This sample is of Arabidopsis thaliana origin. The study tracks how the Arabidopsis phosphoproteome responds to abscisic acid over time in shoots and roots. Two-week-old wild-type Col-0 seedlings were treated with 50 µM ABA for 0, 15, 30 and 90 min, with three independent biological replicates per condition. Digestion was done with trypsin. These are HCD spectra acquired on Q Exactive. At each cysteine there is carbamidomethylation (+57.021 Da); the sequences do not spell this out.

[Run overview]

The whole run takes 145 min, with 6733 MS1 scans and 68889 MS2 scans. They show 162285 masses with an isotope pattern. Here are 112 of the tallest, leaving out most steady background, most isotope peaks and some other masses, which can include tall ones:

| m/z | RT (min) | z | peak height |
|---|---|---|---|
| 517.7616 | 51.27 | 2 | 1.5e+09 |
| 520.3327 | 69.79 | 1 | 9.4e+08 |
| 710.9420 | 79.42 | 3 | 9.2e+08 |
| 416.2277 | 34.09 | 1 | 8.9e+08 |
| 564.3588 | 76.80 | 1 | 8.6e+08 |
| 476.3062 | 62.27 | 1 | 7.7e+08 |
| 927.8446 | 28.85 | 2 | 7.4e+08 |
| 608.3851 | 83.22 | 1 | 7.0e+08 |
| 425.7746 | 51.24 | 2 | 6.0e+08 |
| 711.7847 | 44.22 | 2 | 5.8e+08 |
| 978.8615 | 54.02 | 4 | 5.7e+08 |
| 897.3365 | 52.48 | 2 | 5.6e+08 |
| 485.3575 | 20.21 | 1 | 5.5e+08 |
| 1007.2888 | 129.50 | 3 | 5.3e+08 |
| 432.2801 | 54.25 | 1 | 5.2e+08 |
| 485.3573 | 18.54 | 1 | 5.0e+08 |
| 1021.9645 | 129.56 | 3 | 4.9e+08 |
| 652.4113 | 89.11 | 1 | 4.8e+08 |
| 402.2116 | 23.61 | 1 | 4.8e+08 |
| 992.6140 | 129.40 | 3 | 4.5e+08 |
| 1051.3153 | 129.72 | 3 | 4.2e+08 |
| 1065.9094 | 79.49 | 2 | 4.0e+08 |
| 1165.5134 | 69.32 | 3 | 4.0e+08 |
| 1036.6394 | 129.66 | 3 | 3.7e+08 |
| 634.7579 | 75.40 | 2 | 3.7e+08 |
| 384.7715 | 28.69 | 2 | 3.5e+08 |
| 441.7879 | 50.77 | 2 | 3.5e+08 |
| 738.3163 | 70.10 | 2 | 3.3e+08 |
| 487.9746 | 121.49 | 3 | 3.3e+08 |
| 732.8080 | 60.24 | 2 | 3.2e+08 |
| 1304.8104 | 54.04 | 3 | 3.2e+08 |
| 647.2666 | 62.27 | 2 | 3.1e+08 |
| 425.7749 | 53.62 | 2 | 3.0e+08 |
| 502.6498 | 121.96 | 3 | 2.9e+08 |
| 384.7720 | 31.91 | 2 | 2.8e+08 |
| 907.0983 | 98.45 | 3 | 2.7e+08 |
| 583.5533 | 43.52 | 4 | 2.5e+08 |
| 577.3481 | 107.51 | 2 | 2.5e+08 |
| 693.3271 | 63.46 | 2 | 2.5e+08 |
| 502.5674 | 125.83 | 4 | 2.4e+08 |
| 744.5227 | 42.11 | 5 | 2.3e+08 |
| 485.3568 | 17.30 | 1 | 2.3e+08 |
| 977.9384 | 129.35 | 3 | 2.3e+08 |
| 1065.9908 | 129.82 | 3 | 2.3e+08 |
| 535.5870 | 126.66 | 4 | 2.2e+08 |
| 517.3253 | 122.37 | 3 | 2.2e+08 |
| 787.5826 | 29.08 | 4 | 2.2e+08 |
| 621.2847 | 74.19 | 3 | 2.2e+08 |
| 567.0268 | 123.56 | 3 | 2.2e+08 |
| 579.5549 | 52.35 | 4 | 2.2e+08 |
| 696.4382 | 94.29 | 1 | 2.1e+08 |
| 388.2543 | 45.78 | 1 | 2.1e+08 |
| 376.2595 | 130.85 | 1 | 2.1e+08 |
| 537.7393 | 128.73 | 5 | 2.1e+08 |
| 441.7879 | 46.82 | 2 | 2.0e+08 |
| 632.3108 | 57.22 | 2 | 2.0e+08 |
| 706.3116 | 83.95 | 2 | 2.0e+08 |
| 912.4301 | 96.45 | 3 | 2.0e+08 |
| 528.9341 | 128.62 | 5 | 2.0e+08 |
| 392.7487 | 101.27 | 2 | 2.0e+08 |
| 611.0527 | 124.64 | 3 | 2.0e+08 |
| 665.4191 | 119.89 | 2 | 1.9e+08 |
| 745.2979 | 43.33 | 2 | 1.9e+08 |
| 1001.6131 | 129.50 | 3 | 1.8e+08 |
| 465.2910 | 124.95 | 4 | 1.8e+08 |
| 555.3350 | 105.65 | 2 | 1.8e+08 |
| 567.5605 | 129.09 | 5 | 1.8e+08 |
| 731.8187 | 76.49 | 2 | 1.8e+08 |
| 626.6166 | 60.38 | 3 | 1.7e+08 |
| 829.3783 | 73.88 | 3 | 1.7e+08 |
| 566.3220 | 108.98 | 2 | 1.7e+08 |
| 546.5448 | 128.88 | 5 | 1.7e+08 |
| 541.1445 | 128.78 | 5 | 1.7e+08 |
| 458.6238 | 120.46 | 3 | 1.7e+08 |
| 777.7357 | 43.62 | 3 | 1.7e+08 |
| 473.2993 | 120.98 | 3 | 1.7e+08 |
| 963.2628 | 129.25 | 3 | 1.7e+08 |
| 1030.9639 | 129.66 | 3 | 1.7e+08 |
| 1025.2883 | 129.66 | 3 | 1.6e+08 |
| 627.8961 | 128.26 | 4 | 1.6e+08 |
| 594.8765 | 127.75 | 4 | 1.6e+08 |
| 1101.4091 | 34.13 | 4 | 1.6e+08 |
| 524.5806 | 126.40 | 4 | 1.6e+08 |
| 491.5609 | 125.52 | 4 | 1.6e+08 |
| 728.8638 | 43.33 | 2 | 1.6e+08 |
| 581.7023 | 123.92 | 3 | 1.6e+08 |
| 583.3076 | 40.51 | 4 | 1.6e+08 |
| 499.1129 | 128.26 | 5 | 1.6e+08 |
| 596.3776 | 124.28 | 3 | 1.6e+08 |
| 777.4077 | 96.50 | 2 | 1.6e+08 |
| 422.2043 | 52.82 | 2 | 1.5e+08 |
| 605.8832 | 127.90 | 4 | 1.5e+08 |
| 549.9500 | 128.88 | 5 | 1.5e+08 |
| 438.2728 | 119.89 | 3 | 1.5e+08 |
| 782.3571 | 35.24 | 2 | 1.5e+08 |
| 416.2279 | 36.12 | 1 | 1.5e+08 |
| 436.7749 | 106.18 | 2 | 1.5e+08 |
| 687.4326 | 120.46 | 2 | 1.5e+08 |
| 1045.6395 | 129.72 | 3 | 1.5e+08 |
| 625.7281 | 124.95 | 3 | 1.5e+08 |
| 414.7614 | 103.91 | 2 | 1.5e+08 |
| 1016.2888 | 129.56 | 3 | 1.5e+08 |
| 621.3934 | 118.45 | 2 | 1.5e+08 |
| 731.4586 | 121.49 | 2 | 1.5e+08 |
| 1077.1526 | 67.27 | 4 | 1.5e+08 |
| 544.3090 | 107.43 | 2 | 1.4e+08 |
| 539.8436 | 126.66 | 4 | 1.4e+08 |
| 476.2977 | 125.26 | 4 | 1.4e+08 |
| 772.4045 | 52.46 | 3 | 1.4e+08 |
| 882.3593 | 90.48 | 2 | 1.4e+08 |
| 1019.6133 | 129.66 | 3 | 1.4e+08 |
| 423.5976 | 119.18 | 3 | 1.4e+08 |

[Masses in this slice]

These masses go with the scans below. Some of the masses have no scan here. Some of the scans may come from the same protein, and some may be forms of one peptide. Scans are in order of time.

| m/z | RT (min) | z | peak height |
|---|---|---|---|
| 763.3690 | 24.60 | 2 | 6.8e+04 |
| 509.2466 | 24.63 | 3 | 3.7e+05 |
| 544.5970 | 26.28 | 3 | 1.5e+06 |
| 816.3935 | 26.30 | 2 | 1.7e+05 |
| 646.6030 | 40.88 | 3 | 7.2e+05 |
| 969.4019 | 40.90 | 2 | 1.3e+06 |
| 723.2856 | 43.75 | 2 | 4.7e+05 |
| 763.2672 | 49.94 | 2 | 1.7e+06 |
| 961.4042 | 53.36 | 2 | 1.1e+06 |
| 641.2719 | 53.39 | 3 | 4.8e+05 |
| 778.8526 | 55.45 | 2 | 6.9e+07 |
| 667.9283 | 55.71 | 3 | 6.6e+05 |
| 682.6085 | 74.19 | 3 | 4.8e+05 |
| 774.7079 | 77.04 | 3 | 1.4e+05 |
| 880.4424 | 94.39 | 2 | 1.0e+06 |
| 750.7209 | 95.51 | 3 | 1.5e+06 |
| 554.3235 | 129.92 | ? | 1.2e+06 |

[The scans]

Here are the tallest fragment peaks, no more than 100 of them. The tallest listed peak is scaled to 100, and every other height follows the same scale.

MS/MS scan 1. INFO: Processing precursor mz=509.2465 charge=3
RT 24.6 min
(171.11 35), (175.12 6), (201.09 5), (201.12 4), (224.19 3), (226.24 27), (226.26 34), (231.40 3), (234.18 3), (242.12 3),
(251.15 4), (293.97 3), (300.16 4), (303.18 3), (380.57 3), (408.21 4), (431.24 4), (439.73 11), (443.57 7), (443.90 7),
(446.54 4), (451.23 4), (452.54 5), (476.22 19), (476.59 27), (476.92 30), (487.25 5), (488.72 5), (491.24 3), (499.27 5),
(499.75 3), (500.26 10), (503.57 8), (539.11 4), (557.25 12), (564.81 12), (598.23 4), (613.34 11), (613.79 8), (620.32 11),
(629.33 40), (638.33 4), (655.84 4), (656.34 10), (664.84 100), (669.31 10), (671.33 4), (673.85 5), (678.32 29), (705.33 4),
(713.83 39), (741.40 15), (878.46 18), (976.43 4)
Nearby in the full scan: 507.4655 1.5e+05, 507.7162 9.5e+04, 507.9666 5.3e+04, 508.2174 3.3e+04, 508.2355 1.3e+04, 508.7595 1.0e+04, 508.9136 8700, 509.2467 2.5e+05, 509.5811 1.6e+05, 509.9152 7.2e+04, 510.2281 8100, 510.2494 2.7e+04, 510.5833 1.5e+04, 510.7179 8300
Ranked matches:
* VAELHHQLS(ph)QQR (confidence 0.99)
From: Rho GTPase-activating protein 6 (ROPGAP6, Q9FMP8)
Identified fragments: 664.84 (y11-H3PO4^2); 629.33 (y10-H3PO4^2); 713.83 (y11^2); 171.11 (b2); 476.92 (parent-H3PO4^3 M+1); 678.32 (y10^2); 476.59 (parent-H3PO4^3); 476.22 (y11^3); 878.46 (y7-H3PO4); 741.40 (y6-H3PO4); 564.81 (y9-H3PO4^2); 557.25 (y8^2); 613.34 (y5-H3PO4); 439.73 (y7-H3PO4^2); 669.31 (y10-H2O^2); 500.26 (y4-H3PO4); 503.57 (parent-NH3^3); 613.79 (y9^2); 175.12 (y1); 499.27 (b9-H3PO4^2); 488.72 (y7^2); 201.09 (int(AE)); 452.54 (y10^3); 300.16 (b3); 431.24 (y3); 976.43 (y7); 408.21 (b7^2); 251.15 (int(LH)); 451.23 (int(AELH)); 598.23 (y4); 303.18 (y2)

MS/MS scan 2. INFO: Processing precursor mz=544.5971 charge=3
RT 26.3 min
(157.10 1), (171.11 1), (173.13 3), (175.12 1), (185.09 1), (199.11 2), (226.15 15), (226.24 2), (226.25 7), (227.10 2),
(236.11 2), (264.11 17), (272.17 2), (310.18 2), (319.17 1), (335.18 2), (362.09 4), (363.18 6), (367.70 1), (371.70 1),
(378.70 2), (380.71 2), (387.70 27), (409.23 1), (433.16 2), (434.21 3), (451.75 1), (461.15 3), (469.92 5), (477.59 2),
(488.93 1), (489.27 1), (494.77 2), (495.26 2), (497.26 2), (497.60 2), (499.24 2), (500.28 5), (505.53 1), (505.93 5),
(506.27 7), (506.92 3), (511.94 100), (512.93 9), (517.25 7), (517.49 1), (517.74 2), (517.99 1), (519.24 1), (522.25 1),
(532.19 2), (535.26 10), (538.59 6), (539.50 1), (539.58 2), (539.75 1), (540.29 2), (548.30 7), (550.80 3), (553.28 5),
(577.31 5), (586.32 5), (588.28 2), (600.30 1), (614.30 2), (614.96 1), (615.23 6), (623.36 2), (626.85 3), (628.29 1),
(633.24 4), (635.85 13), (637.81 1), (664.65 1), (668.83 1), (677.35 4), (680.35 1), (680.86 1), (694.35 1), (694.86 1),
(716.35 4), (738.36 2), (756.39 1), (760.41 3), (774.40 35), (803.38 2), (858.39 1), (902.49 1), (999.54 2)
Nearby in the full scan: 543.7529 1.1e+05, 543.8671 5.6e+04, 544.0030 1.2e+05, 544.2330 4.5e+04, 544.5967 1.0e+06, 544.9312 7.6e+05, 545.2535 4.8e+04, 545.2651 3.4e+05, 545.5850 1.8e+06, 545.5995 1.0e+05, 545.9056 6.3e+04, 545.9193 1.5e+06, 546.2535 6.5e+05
Ranked matches:
* S(ph)GHVATPKPESGSGLK (confidence 0.99)
From: Inactive protein RESTRICTED TEV MOVEMENT 2 (RTM2, D5K211)
Identified fragments: 511.94 (parent-H3PO4^3); 774.40 (y8); 387.70 (y8^2); 264.11 (b3-H3PO4); 226.15 (int(PK)); 635.85 (y13^2); 535.26 (b6-H3PO4); 548.30 (y6); 363.18 (b4-H3PO4); 538.59 (parent-H2O^3); 615.23 (b6-H2O); 500.28 (y10^2); 586.32 (y12^2); 469.92 (y14^3); 577.31 (y12-H2O^2); 677.35 (y7); 633.24 (b6); 362.09 (b3); 434.21 (b5-H3PO4); 461.15 (b4); 760.41 (b8-H3PO4); 626.85 (y13-H2O^2); 550.80 (y11^2); 532.19 (b5); 227.10 (int(PE)); 199.11 (int(TP)); 433.16 (a4); 380.71 (b8-H3PO4^2); 999.54 (y10); 378.70 (y8-H2O^2); 858.39 (b8); 756.39 (y8-H2O); 489.27 (y15^3 M+1); 171.11 (int(VA)); 694.86 (b15-H3PO4^2 M+1); 637.81 (b14-H3PO4^2); 451.75 (y9^2); 694.35 (b15-H3PO4^2); 902.49 (y9); 488.93 (y15^3)

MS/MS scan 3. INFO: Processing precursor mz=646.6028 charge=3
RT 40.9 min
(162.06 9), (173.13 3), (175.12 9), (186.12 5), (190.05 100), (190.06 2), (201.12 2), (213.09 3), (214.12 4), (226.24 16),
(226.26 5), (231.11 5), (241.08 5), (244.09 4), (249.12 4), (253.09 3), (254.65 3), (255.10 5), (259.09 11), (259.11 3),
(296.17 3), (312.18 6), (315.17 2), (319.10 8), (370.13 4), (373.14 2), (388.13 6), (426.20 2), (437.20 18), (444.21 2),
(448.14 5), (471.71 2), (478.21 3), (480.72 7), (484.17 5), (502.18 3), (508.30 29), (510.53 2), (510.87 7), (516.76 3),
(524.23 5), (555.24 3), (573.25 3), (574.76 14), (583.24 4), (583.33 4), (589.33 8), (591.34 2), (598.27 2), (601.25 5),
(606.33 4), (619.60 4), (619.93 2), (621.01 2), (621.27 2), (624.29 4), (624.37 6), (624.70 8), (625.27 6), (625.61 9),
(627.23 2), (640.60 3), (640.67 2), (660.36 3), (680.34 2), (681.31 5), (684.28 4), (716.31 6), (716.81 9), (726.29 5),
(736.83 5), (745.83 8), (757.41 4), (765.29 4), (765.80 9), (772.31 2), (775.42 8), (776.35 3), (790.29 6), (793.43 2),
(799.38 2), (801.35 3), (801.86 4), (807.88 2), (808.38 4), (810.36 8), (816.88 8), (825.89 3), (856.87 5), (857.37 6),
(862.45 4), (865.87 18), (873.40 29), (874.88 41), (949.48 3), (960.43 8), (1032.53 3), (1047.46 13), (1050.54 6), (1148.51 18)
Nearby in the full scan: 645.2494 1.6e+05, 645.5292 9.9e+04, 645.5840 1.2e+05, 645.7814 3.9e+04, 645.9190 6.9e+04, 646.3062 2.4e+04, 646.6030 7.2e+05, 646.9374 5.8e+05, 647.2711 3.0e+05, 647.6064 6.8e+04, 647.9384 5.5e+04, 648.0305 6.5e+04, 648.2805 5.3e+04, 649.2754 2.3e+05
Ranked matches:
* (ac)-M(ox)EEENVTSSPST(ph)PVHR (confidence 0.95)
From: Phosphatidate cytidylyltransferase 1 (CDS1, O04928)
Identified fragments: 190.05 (b1); 874.88 (y15^2); 508.30 (y4); 873.40 (y7); 865.87 (y15-H2O^2); 1148.51 (y10); 437.20 (y7^2); 574.76 (y10^2); 1047.46 (y9); 259.09 (int(EE)); 175.12 (y1); 162.06 (a1); 625.61 (parent-CH4SO^3 M+1); 775.42 (y7-H3PO4); 960.43 (y8); 319.10 (b2); 810.36 (y14^2); 745.83 (y13^2); 480.72 (y8^2); 625.27 (parent-CH4SO^3); 1050.54 (y10-H3PO4); 312.18 (y2); 790.29 (b6); 388.13 (int(EEE)); 524.23 (y9^2); 681.31 (y12^2); 255.10 (b2-CH4SO); 736.83 (y13-H2O^2); 448.14 (b3); 241.08 (int(EE-H2O)); 726.29 (b6-CH4SO); 186.12 (int(NV-CO)); 801.86 (y14-H2O^2 M+1); 244.09 (int(EN)); 624.29 (y11^2); 370.13 (int(EEE-H2O)); 862.45 (y8-H3PO4); 214.12 (int(NV)); 502.18 (int(EEEN)); 949.48 (y9-H3PO4); 173.13 (int(VT-CO)); 254.65 (y4^2); 296.17 (y5-H3PO4^2); 801.35 (y14-H2O^2); 640.60 (parent-H2O^3); 825.89 (y15-H3PO4^2); 776.35 (y6); 591.34 (y5-H3PO4); 627.23 (b5-CH4SO); 444.21 (int(ENVT)); 201.12 (int(VT)); 373.14 (int(EEN)); 471.71 (y8-H2O^2); 315.17 (int(NVT))

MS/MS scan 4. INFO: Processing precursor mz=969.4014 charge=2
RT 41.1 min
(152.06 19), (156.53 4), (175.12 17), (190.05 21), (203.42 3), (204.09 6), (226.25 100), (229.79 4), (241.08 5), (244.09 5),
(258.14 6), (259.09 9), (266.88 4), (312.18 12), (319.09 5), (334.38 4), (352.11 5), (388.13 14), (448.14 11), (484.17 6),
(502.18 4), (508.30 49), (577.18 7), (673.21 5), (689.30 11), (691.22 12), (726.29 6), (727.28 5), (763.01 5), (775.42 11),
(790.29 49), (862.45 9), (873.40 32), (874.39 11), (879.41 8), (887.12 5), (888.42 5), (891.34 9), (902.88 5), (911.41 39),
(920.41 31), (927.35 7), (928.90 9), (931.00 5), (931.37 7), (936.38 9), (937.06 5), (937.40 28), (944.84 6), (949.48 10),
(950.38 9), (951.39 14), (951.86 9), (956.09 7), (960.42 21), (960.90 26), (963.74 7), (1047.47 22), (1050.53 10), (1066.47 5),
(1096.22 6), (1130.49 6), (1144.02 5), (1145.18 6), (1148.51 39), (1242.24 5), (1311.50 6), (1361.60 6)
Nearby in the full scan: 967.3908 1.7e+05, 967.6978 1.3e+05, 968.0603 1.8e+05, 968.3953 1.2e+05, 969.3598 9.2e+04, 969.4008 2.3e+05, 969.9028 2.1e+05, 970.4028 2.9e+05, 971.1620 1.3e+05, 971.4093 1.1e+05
Same neutral mass as scan 3, in a different charge state and at about the same time. Shared peaks include that scan's b6, y1, y2, y4, y7, y8, y9 and y10.
Ranked matches:
* (ac)-M(ox)EEENVTSSPST(ph)PVHR (confidence 0.90)
* (ac)-M(ox)EEENVTSSPS(ph)TPVHR (confidence 0.05)
Positional isomers that this scan does not fully resolve.
From: Phosphatidate cytidylyltransferase 1 (CDS1, O04928)
Identified fragments, assuming the first: 790.29 (b6); 508.30 (y4); 1148.51 (y10); 873.40 (y7); 920.41 (parent-H3PO4^2); 937.40 (parent-CH4SO^2); 960.90 (parent-NH3^2); 1047.47 (y9); 190.05 (b1); 960.42 (y8); 175.12 (y1); 388.13 (int(EEE)); 691.22 (b5); 312.18 (y2); 775.42 (y7-H3PO4); 448.14 (b3); 689.30 (y5); 1050.53 (y10-H3PO4); 949.48 (y9-H3PO4); 259.09 (int(EE)); 891.34 (b7); 862.45 (y8-H3PO4); 577.18 (b4); 1130.49 (y10-H2O); 1361.60 (y12); 726.29 (b6-CH4SO); 319.09 (b2); 673.21 (b5-H2O); 241.08 (int(EE-H2O)); 244.09 (int(EN)); 502.18 (int(EEEN))

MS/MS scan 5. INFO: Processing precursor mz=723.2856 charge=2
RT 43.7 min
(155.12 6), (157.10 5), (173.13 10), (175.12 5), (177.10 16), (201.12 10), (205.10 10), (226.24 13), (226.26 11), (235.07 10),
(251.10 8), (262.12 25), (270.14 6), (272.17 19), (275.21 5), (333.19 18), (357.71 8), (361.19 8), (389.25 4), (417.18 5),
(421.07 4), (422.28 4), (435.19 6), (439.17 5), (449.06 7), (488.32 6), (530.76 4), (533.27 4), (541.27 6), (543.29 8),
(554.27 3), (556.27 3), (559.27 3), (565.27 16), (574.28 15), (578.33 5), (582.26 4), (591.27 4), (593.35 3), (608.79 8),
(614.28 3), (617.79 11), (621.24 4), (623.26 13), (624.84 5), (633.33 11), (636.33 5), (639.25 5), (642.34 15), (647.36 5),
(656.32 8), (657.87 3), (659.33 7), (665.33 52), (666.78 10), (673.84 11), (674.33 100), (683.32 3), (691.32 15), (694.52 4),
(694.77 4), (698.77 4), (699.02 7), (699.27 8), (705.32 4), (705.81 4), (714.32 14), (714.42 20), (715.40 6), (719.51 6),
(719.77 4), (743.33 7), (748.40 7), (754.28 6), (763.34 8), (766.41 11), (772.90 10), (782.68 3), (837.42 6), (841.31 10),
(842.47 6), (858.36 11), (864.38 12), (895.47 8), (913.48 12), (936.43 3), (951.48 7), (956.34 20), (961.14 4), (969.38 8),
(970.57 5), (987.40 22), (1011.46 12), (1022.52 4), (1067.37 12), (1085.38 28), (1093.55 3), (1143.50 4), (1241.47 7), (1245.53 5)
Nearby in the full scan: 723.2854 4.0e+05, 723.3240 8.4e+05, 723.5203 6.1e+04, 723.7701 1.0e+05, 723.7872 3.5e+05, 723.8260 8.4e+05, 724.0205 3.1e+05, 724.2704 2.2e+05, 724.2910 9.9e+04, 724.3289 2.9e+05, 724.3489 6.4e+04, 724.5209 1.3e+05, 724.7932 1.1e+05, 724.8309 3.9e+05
Ranked matches:
* GFGVEDSDAES(ph)PR (confidence 0.99)
From: Rho GTPase-activating protein 6 (ROPGAP6, Q9FMP8)
Identified fragments: 1085.38 (y9); 262.12 (b3); 987.40 (y9-H3PO4); 956.34 (y8); 272.17 (y2); 333.19 (a4); 177.10 (a2); 1067.37 (y9-H2O); 858.36 (y8-H3PO4); 841.31 (y7); 205.10 (b2); 361.19 (b4); 1241.47 (y11); 743.33 (y7-H3PO4); 754.28 (y6); 541.27 (y5-H3PO4); 639.25 (y5); 439.17 (y3); 175.12 (y1); 1143.50 (y11-H3PO4); 621.24 (y11^2); 694.77 (y12^2)

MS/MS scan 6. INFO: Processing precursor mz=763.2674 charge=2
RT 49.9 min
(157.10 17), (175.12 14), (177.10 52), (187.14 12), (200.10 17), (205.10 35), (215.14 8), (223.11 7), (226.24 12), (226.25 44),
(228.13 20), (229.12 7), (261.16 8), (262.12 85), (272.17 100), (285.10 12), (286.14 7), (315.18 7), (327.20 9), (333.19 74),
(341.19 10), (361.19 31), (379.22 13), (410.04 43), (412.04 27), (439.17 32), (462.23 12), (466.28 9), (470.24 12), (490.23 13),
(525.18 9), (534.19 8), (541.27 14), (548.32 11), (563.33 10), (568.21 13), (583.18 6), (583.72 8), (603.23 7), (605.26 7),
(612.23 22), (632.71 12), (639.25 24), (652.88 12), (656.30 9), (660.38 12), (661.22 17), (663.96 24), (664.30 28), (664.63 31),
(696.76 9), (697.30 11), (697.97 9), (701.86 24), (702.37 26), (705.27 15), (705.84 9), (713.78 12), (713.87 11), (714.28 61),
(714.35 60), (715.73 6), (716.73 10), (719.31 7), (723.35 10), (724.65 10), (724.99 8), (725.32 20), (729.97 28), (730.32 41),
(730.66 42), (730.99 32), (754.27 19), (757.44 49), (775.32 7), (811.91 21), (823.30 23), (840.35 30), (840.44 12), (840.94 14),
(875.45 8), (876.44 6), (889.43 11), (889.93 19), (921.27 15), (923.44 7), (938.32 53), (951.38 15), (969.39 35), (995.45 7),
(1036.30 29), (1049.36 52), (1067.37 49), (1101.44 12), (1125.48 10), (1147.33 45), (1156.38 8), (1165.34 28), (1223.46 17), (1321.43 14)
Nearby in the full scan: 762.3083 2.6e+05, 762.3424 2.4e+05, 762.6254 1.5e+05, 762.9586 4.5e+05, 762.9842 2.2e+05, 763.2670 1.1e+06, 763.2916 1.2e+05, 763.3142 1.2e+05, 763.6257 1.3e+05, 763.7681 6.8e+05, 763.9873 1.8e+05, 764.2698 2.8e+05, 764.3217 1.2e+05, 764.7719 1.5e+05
Relative to scan 5, the neutral mass is about 79.96 Da heavier. Recurring here: scan 5's b2, b3, b4, y1, y2, y3, y5 and y6. Shifted by that mass, divided by the ion's charge: scan 5's y7 to 921.27, y8 to 1036.30, y9 to 1165.34, y11 to 1321.43, y11^2 to 661.22.
Ranked matches:
* GFGVEDS(ph)DAES(ph)PR (confidence 0.99)
From: Rho GTPase-activating protein 6 (ROPGAP6, Q9FMP8)
Identified fragments: 272.17 (y2); 262.12 (b3); 333.19 (a4); 714.28 (parent-H3PO4^2); 938.32 (y8-H3PO4); 177.10 (a2); 1067.37 (y9-H3PO4); 1147.33 (y9-H2O); 205.10 (b2); 439.17 (y3); 361.19 (b4); 1036.30 (y8); 1165.34 (y9); 639.25 (y5); 823.30 (y7-H3PO4); 612.23 (y11-H3PO4^2); 754.27 (y6); 661.22 (y11^2); 1223.46 (y11-H3PO4); 157.10 (int(GV)); 921.27 (y7); 1321.43 (y11); 175.12 (y1); 541.27 (y5-H3PO4); 568.21 (y4); 490.23 (b5); 462.23 (a5); 632.71 (y10^2); 470.24 (y4-H3PO4); 341.19 (y3-H3PO4); 656.30 (y6-H3PO4); 583.72 (y10-H3PO4^2); 534.19 (y9-H3PO4^2); 1156.38 (b11-H3PO4); 286.14 (int(GVE)); 605.26 (b6); 229.12 (int(VE)); 583.18 (y9^2)

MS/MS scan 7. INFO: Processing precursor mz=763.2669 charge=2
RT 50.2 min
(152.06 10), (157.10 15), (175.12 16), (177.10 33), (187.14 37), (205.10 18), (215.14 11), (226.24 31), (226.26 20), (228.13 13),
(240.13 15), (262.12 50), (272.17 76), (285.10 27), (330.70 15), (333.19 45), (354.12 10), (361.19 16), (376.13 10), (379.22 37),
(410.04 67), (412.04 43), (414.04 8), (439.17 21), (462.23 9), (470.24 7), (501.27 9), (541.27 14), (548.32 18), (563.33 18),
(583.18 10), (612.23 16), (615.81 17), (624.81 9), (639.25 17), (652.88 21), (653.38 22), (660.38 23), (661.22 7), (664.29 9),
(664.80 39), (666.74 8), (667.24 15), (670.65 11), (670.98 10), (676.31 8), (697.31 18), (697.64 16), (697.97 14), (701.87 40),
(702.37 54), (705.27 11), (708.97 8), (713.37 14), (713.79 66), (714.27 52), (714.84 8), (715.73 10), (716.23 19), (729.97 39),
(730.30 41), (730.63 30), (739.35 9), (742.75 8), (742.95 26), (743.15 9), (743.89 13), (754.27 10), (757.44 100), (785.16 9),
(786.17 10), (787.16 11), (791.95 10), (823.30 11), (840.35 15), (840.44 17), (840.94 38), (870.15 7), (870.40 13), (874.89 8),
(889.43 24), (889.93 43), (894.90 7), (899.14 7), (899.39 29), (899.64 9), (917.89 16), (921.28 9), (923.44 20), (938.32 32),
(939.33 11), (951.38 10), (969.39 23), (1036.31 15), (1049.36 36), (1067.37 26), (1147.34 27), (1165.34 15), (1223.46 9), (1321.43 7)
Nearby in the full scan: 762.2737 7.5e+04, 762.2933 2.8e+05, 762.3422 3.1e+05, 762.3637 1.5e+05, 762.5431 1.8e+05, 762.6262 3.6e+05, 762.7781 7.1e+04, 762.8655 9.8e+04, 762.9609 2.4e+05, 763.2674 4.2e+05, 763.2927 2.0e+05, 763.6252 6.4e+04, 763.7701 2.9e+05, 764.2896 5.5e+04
Same precursor as scan 6 and at about the same time. Shared peaks include that scan's y5, y6, y7, y8, y9, y9^2, y11 and y11^2.
Ranked matches:
* GFGVEDS(ph)DAES(ph)PR (confidence 0.99)
From: Rho GTPase-activating protein 6 (ROPGAP6, Q9FMP8)
Identified fragments: 272.17 (y2); 714.27 (parent-H3PO4^2); 262.12 (b3); 333.19 (a4); 177.10 (a2); 938.32 (y8-H3PO4); 1147.34 (y9-H2O); 1067.37 (y9-H3PO4); 439.17 (y3); 205.10 (b2); 639.25 (y5); 361.19 (b4); 612.23 (y11-H3PO4^2); 175.12 (y1); 1165.34 (y9); 1036.31 (y8); 541.27 (y5-H3PO4); 823.30 (y7-H3PO4); 583.18 (y9^2); 754.27 (y6); 1223.46 (y11-H3PO4); 921.28 (y7); 661.22 (y11^2); 1321.43 (y11); 470.24 (y4-H3PO4)

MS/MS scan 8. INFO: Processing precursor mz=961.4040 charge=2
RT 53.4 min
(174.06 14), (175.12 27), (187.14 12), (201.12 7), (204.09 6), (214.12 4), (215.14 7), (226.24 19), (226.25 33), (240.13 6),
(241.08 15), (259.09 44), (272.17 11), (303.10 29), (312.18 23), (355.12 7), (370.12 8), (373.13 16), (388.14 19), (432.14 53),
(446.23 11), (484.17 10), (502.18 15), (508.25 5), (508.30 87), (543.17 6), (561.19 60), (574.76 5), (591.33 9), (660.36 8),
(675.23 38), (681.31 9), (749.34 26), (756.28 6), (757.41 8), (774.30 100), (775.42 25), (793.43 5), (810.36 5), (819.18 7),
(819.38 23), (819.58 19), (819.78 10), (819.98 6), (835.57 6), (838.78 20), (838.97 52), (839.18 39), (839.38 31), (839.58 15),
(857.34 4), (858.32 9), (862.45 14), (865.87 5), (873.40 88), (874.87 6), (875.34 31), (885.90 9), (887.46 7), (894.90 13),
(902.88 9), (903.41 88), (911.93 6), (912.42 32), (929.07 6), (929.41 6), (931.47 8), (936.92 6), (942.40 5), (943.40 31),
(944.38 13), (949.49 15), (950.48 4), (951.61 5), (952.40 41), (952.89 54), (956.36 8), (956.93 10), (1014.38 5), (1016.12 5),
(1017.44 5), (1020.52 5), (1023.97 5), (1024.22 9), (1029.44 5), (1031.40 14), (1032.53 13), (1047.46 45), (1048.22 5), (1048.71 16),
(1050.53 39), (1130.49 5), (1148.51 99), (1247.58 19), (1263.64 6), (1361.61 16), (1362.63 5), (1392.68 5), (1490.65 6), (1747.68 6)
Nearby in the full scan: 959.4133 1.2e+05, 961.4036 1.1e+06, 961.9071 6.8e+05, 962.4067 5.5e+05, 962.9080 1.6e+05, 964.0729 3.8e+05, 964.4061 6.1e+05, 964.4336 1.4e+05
Compared with scan 3, this peptide measures about 15.99 Da lighter. Shared peaks include scan 3's y4, y7, y9, y10, y10^2, y12^2, y14^2 and y15^2. Shifted by that mass: scan 3's b1 to 174.06, b2 to 303.10, b3 to 432.14, b6 to 774.30.
Ranked matches:
* (ac)-MEEENVTSSPST(ph)PVHR (confidence 0.95)
From: Phosphatidate cytidylyltransferase 1 (CDS1, O04928)
Identified fragments: 774.30 (b6); 1148.51 (y10); 873.40 (y7); 508.30 (y4); 561.19 (b4); 952.89 (parent-NH3^2); 432.14 (b3); 1047.46 (y9); 259.09 (int(EE)); 952.40 (parent-H2O^2); 1050.53 (y10-H3PO4); 675.23 (b5); 912.42 (parent-H3PO4^2); 943.40 (y8-NH3); 875.34 (b7); 303.10 (b2); 175.12 (y1); 775.42 (y7-H3PO4); 312.18 (y2); 388.14 (int(EEE)); 1247.58 (y11); 1361.61 (y12); 373.13 (int(EEN)); 949.49 (y9-H3PO4); 502.18 (int(EEEN)); 241.08 (int(EE-H2O)); 174.06 (b1); 1031.40 (b9-H2O); 862.45 (y8-H3PO4); 591.33 (y5-H3PO4); 858.32 (b7-NH3); 681.31 (y12^2); 370.12 (int(EEE-H2O)); 355.12 (int(EEN-H2O)); 201.12 (int(VT)); 756.28 (b6-H2O); 1747.68 (b15); 1263.64 (y12-H3PO4); 543.17 (b4-H2O); 874.87 (y15^2); 1130.49 (y10-H2O); 810.36 (y14^2); 865.87 (y15-H2O^2); 1029.44 (y9-H2O); 574.76 (y10^2); 1392.68 (y13-H3PO4); 214.12 (int(NV)); 857.34 (b7-H2O)

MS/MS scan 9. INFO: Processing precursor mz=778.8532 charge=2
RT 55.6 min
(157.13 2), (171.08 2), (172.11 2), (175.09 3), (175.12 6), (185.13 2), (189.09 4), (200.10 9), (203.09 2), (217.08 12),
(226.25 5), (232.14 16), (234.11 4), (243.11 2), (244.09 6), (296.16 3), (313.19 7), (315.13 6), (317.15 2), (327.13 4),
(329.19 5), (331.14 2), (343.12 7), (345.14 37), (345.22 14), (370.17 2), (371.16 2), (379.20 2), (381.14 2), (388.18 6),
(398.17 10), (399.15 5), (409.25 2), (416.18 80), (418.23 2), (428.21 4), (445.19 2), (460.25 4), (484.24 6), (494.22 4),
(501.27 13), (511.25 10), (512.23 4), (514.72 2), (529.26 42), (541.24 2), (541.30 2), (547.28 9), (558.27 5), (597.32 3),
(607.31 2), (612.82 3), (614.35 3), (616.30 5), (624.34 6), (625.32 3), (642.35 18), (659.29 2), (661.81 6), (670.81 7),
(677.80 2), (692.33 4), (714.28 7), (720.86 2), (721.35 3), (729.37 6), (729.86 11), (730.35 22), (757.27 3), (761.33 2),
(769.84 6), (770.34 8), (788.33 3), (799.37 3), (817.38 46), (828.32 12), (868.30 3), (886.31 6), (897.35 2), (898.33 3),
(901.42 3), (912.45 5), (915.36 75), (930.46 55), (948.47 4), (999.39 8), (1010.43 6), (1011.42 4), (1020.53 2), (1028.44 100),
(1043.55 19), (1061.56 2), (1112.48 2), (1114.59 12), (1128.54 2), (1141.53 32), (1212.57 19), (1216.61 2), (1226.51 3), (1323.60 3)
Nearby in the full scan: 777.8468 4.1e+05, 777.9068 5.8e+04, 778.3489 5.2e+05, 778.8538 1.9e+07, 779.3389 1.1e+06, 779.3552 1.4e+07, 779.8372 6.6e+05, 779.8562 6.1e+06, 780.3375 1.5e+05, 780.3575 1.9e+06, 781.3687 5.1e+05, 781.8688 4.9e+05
Ranked matches:
* TDQAILSNS(ph)SDLGR (confidence 0.99)
From: Probable protein phosphatase 2C 9 (At1g22280, Q9LME4)
Identified fragments: 1028.44 (y9); 416.18 (b4); 915.36 (y8); 930.46 (y9-H3PO4); 817.38 (y8-H3PO4); 529.26 (b5); 345.14 (b3); 1141.53 (y10); 730.35 (y7-H3PO4); 1212.57 (y11); 1043.55 (y10-H3PO4); 642.35 (b6); 232.14 (y2); 345.22 (y3); 501.27 (a5); 1114.59 (y11-H3PO4); 828.32 (y7); 217.08 (b2); 729.86 (parent-H3PO4^2); 511.25 (b5-H2O); 398.17 (b4-H2O); 200.10 (int(QA)); 547.28 (y5); 770.34 (parent-NH3^2); 714.28 (y6); 313.19 (int(QAI)); 670.81 (y12^2); 661.81 (y12-H2O^2); 769.84 (parent-H2O^2); 244.09 (int(DQ)); 729.37 (b7); 315.13 (int(DQA)); 624.34 (b6-H2O); 175.12 (y1); 388.18 (a4); 616.30 (y6-H3PO4); 399.15 (b4-NH3); 512.23 (b5-NH3); 327.13 (b3-H2O); 189.09 (a2); 1011.42 (y9-NH3); 428.21 (int(DQAI)); 460.25 (y4); 614.35 (a6); 898.33 (y8-NH3); 625.32 (b6-NH3); 1323.60 (y12-NH3); 514.72 (y9^2); 897.35 (y8-H2O); 172.11 (int(QA-CO)); 157.13 (int(AI-CO)); 185.13 (int(AI)); 317.15 (a3)

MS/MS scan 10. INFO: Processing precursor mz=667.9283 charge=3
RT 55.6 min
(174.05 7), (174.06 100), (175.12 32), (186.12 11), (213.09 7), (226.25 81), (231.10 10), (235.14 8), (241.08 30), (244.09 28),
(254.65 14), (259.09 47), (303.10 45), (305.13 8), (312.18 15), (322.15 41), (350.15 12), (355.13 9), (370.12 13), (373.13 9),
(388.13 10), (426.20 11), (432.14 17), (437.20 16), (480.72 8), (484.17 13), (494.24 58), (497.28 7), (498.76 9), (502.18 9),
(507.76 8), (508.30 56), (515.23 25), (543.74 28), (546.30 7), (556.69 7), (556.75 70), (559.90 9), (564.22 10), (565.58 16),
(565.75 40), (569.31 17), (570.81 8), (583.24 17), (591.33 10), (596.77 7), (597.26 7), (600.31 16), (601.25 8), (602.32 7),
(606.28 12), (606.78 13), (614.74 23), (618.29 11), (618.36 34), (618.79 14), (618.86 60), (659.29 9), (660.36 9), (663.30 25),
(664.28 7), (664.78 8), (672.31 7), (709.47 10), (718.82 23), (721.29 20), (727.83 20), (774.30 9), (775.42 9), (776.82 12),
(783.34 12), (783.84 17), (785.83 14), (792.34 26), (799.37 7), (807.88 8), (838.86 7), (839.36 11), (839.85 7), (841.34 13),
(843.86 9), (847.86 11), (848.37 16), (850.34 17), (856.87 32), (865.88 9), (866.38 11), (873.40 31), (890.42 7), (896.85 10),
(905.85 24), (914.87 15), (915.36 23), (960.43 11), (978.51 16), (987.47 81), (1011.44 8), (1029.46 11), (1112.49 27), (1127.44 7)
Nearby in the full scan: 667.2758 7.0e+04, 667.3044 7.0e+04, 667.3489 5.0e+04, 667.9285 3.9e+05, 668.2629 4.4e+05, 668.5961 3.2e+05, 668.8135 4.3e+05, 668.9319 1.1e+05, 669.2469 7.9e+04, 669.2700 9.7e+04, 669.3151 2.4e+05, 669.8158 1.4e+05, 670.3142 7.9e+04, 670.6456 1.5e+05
Compared with scan 8, this peptide measures about 79.97 Da heavier. Shared peaks include that scan's b1, b2, b3, b6, y1, y2, y4 and y7. Shifted by that mass, divided by the ion's charge: scan 8's y9 to 1127.44, y10^2 to 614.74, y12^2 to 721.29, y14^2 to 850.34, y15^2 to 914.87.
Ranked matches:
* (ac)-MEEENVTS(ph)SPST(ph)PVHR (confidence 0.85)
* (ac)-MEEENVTS(ph)SPS(ph)TPVHR (confidence 0.10)
* (ac)-MEEENVTSS(ph)PST(ph)PVHR (confidence 0.05)
Positional isomers that this scan does not fully resolve.
From: Phosphatidate cytidylyltransferase 1 (CDS1, O04928)
Identified fragments, assuming the first: 174.06 (b1); 508.30 (y4); 303.10 (b2); 565.75 (y10-H3PO4^2); 175.12 (y1); 873.40 (y7); 515.23 (y9-H3PO4^2); 905.85 (y15-H2O^2); 614.74 (y10^2); 721.29 (y12^2); 432.14 (b3); 850.34 (y14^2); 437.20 (y7^2); 312.18 (y2); 914.87 (y15^2); 785.83 (y13^2); 254.65 (y4^2); 841.34 (y14-H2O^2); 370.12 (int(EEE-H2O)); 776.82 (y13-H2O^2); 866.38 (y15-H3PO4^2 M+1); 960.43 (y8); 1029.46 (y9-H3PO4); 564.22 (y9^2); 591.33 (y5-H3PO4); 388.13 (int(EEE)); 502.18 (int(EEEN)); 775.42 (y7-H3PO4); 373.13 (int(EEN)); 865.88 (y15-H3PO4^2); 355.13 (int(EEN-H2O)); 774.30 (b6); 480.72 (y8^2); 664.78 (y11^2 M+1); 672.31 (y12-H3PO4^2); 1127.44 (y9); 664.28 (y11^2)

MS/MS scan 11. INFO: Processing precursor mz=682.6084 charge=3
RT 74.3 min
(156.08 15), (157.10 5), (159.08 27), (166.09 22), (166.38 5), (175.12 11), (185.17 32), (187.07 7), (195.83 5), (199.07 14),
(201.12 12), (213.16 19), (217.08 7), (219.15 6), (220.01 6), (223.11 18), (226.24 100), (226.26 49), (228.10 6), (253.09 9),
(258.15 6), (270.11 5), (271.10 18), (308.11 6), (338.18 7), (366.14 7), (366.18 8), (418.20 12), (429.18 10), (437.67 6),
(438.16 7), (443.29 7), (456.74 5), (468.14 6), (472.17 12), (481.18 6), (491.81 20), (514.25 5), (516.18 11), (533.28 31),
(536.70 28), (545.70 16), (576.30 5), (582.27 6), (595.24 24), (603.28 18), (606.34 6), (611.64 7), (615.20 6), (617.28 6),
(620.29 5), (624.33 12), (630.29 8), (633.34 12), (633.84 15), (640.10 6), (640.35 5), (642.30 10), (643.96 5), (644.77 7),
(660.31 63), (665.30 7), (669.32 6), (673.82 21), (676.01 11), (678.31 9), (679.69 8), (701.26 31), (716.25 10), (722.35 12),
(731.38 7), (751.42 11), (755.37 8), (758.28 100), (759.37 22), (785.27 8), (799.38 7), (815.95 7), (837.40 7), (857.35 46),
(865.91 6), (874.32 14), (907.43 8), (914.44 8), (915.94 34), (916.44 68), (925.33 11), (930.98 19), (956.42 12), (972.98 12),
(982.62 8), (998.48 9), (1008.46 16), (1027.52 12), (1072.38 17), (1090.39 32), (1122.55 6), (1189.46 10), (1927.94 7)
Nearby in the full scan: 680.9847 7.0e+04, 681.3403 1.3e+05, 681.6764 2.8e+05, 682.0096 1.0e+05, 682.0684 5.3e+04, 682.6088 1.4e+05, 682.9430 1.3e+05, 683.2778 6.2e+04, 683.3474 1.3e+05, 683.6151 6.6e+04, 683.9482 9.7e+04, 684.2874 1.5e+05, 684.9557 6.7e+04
Ranked matches:
* FCCFTSASEVVGGQS(ph)SSR (confidence 0.40)
* FCCFTSASEVVGGQSSS(ph)R (confidence 0.35)
* FCCFTSASEVVGGQSS(ph)SR (confidence 0.20)
Positional isomers that this scan does not fully resolve.
From: Probable protein phosphatase 2C 9 (At1g22280, Q9LME4)
Identified fragments, assuming the first: 758.28 (y7); 660.31 (y7-H3PO4); 857.35 (y8); 1090.39 (b9); 701.26 (y6); 759.37 (y8-H3PO4); 603.28 (y6-H3PO4); 1072.38 (b9-H2O); 874.32 (b7); 956.42 (y9); 418.20 (y4-H3PO4); 516.18 (y4); 175.12 (y1); 429.18 (y8^2); 1189.46 (b10); 716.25 (b5); 785.27 (b6-H2O); 308.11 (b2); 615.20 (b4); 468.14 (b3)

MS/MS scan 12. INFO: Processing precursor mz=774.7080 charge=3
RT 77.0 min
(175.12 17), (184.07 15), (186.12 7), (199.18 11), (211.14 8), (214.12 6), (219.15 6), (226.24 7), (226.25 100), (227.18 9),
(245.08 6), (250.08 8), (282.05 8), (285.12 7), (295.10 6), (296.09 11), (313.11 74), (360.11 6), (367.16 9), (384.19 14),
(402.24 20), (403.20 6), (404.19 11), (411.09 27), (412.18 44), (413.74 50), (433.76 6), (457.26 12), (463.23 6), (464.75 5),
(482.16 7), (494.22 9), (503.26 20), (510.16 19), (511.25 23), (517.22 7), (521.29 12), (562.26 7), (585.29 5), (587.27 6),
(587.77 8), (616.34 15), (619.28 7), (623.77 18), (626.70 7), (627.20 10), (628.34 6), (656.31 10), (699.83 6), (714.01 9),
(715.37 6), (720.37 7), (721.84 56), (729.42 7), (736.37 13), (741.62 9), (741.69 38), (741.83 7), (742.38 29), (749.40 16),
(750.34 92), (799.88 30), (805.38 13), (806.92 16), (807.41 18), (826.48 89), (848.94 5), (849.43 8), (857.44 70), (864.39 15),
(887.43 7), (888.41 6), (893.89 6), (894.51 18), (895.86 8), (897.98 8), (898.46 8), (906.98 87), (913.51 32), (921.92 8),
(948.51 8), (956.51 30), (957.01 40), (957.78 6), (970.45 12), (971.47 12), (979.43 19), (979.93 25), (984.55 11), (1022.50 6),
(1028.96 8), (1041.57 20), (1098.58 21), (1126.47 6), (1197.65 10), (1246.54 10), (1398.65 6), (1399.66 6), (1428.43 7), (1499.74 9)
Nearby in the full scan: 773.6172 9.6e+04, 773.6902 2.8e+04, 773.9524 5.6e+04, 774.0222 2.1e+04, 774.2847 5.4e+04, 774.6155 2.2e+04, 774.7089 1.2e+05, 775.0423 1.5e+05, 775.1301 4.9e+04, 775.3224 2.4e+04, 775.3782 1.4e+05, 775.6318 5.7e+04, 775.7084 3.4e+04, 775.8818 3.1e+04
Ranked matches:
* S(ph)NEVVTDGDKVNASPLLVNDR (confidence 0.99)
From: Phosphatidate cytidylyltransferase 1 (CDS1, O04928)
Identified fragments: 826.48 (y7); 906.98 (y17^2); 313.11 (b3-H3PO4); 857.44 (y16^2); 413.74 (y7^2); 412.18 (b4-H3PO4); 957.01 (y18^2 M+1); 913.51 (y8); 956.51 (y18^2); 411.09 (b3); 511.25 (b5-H3PO4); 1098.58 (y10); 503.26 (y4); 510.16 (b4); 175.12 (y1); 749.40 (y14^2); 806.92 (y15^2); 184.07 (b2-H3PO4); 616.34 (y5); 457.26 (y8^2); 199.18 (int(LL-CO)); 984.55 (y9); 404.19 (y3); 1197.65 (y11); 656.31 (b13-H3PO4^2); 227.18 (int(LL)); 898.46 (y17-NH3^2); 849.43 (y16-NH3^2 M+1); 282.05 (b2); 897.98 (y17-H2O^2); 211.14 (int(PL)); 729.42 (y6); 186.12 (int(VN-CO)); 482.16 (a4); 699.83 (b14-H3PO4^2); 1399.66 (b14-H3PO4 M+1); 214.12 (int(VN)); 1398.65 (b14-H3PO4); 848.94 (y16-NH3^2)

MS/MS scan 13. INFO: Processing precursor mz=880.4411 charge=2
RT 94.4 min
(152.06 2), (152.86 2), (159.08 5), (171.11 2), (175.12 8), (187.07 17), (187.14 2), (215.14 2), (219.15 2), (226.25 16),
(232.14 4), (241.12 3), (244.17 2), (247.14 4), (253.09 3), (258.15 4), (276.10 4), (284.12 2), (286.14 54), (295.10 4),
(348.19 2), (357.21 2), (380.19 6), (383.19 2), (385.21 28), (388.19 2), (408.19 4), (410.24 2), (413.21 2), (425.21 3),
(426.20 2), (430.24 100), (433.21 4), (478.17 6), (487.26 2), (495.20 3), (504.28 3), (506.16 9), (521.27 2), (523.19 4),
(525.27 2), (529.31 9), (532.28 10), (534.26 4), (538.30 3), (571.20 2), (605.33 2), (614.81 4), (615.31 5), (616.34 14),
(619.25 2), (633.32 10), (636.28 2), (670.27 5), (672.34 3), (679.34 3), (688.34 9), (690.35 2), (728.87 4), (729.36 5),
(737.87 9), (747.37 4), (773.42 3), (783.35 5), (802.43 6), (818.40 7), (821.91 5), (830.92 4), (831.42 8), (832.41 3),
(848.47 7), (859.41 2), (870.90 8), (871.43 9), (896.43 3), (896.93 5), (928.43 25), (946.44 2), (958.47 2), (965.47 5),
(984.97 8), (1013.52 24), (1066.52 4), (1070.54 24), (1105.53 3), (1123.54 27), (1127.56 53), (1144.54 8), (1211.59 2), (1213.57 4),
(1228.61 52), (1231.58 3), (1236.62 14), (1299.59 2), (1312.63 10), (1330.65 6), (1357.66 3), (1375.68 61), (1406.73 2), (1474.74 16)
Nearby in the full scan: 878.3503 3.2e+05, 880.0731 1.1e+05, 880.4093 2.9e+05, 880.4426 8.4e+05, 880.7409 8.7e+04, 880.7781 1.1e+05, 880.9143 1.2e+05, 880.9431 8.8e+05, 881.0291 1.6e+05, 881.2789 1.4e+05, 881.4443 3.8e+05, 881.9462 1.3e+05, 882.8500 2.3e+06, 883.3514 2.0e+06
Ranked matches:
* DAVVFTGGPNWSVPTGR (confidence 0.99)
From: Peroxidase 3 (PER3, O23044)
Identified fragments: 430.24 (y4); 1375.68 (y13); 286.14 (b3); 1127.56 (y11); 1228.61 (y12); 385.21 (b4); 1013.52 (y9); 1070.54 (y10); 187.07 (b2); 1474.74 (y14); 616.34 (y6); 1312.63 (b13-H2O); 633.32 (b6); 532.28 (b5); 688.34 (y13^2); 529.31 (y5); 737.87 (y14^2); 1144.54 (b11); 175.12 (y1); 1330.65 (b13); 802.43 (y7); 615.31 (b6-H2O); 729.36 (b8-H2O); 159.08 (a2); 747.37 (b8); 258.15 (a3); 1213.57 (b12-H2O); 232.14 (y2); 728.87 (y14-H2O^2); 614.81 (y12^2); 247.14 (int(VF)); 504.28 (a5); 672.34 (b7-H2O); 1231.58 (b12); 1357.66 (y13-H2O); 679.34 (y13-H2O^2); 413.21 (y4-NH3); 690.35 (b7); 958.47 (b10); 348.19 (int(VFT)); 219.15 (int(VF-CO)); 605.33 (a6); 357.21 (a4); 171.11 (int(AV))

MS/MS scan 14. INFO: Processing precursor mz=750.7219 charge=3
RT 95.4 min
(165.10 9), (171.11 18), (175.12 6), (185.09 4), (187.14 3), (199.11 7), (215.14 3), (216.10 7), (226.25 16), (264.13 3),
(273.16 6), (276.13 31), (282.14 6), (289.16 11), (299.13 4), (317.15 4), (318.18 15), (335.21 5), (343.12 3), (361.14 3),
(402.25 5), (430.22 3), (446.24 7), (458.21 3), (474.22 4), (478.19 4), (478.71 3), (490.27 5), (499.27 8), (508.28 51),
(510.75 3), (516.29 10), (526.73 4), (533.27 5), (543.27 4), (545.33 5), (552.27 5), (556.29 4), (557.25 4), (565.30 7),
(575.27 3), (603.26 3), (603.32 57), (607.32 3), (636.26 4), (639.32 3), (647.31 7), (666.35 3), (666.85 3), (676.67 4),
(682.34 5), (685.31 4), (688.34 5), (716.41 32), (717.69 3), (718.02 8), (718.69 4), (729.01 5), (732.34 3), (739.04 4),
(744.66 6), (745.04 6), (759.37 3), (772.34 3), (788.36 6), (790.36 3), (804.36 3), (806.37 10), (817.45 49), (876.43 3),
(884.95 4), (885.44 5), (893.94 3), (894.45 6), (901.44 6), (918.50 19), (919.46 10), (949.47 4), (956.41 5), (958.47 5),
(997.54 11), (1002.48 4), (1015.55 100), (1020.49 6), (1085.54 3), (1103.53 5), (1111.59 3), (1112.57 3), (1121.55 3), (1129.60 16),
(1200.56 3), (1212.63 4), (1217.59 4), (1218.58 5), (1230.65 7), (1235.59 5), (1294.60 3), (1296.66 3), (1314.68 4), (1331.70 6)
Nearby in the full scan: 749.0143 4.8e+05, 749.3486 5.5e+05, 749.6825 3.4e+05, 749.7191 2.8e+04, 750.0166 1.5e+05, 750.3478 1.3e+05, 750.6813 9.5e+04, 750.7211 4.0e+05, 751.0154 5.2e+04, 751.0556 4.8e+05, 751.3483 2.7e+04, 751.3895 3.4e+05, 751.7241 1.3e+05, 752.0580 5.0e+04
Ranked matches:
* GLFQSDSALTTNPTTLSNINR (confidence 0.90)
From: Peroxidase 3 (PER3, O23044)
Identified fragments: 1015.55 (y9); 603.32 (y5); 508.28 (y9^2); 817.45 (y7); 716.41 (y6); 276.13 (int(FQ)); 918.50 (y8); 171.11 (b2); 1129.60 (y10); 318.18 (b3); 997.54 (y9-H2O); 289.16 (y2); 806.37 (b8); 919.46 (b9); 516.29 (y4); 499.27 (y9-H2O^2); 446.24 (b4); 199.11 (int(PT)); 216.10 (int(QS)); 1230.65 (y11); 565.30 (y10^2); 894.45 (y17-NH3^2); 1331.70 (y12); 1020.49 (b10); 175.12 (y1); 901.44 (b9-H2O); 745.04 (parent-NH3^3); 788.36 (b8-H2O); 533.27 (b5); 402.25 (y3); 1235.59 (b12); 1103.53 (b11-H2O); 958.47 (y18-NH3^2); 1218.58 (b12-H2O M+1); 1217.59 (b12-H2O); 556.29 (y10-H2O^2); 1002.48 (b10-H2O); 299.13 (int(TTN-H2O)); 1212.63 (y11-H2O); 478.19 (int(FQSD)); 317.15 (int(TTN)); 1112.57 (y10-NH3); 215.14 (int(LT)); 666.85 (y12^2 M+1); 1111.59 (y10-H2O); 893.94 (y17-H2O^2); 361.14 (int(SDSA)); 187.14 (int(LT-CO)); 666.35 (y12^2); 607.32 (y11-NH3^2); 1121.55 (b11)

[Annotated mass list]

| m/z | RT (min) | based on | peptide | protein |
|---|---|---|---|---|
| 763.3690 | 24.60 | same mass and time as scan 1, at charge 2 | VAELHHQLS(ph)QQR | ROPGAP6 |
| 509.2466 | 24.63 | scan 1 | VAELHHQLS(ph)QQR | ROPGAP6 |
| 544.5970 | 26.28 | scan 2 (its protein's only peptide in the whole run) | S(ph)GHVATPKPESGSGLK | RTM2 (rests on one peptide) |
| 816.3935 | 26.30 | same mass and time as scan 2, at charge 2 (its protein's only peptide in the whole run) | S(ph)GHVATPKPESGSGLK | RTM2 (rests on one peptide) |
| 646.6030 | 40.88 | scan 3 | (ac)-M(ox)EEENVTSSPST(ph)PVHR | CDS1 |
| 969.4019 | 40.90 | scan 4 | (ac)-M(ox)EEENVTSSPST(ph)PVHR (site uncertain) | CDS1 |
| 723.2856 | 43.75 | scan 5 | GFGVEDSDAES(ph)PR | ROPGAP6 |
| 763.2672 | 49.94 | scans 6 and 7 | GFGVEDS(ph)DAES(ph)PR | ROPGAP6 |
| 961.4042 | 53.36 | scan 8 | (ac)-MEEENVTSSPST(ph)PVHR | CDS1 |
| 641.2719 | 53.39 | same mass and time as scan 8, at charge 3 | (ac)-MEEENVTSSPST(ph)PVHR | CDS1 |
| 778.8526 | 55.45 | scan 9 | TDQAILSNS(ph)SDLGR | At1g22280 |
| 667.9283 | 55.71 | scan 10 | (ac)-MEEENVTS(ph)SPST(ph)PVHR (site uncertain) | CDS1 |
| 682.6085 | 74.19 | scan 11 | FCCFTSASEVVGGQS(ph)SSR (site uncertain) | At1g22280 |
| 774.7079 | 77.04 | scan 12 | S(ph)NEVVTDGDKVNASPLLVNDR | CDS1 |
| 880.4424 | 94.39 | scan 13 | DAVVFTGGPNWSVPTGR | PER3 |
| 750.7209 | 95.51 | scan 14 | GLFQSDSALTTNPTTLSNINR | PER3 |
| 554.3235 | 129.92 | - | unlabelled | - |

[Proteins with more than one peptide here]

- Scans 1, 5, 6 and 7: 2 peptides of Rho GTPase-activating protein 6 (ROPGAP6, Q9FMP8). These scans cover residues 446-458 and 670-681 of its 827 residues.
- Scans 3, 4, 8, 10 and 12: 2 peptides of Phosphatidate cytidylyltransferase 1 (CDS1, O04928). These scans cover residues 1-16 and 23-43 of its 421 residues.
- Scans 9 and 11: 2 peptides of Probable protein phosphatase 2C 9 (At1g22280, Q9LME4). These scans cover residues 4-21 and 110-123 of its 281 residues.
- Scans 13 and 14: 2 peptides of Peroxidase 3 (PER3, O23044). These scans cover residues 129-145 and 264-284 of its 326 residues.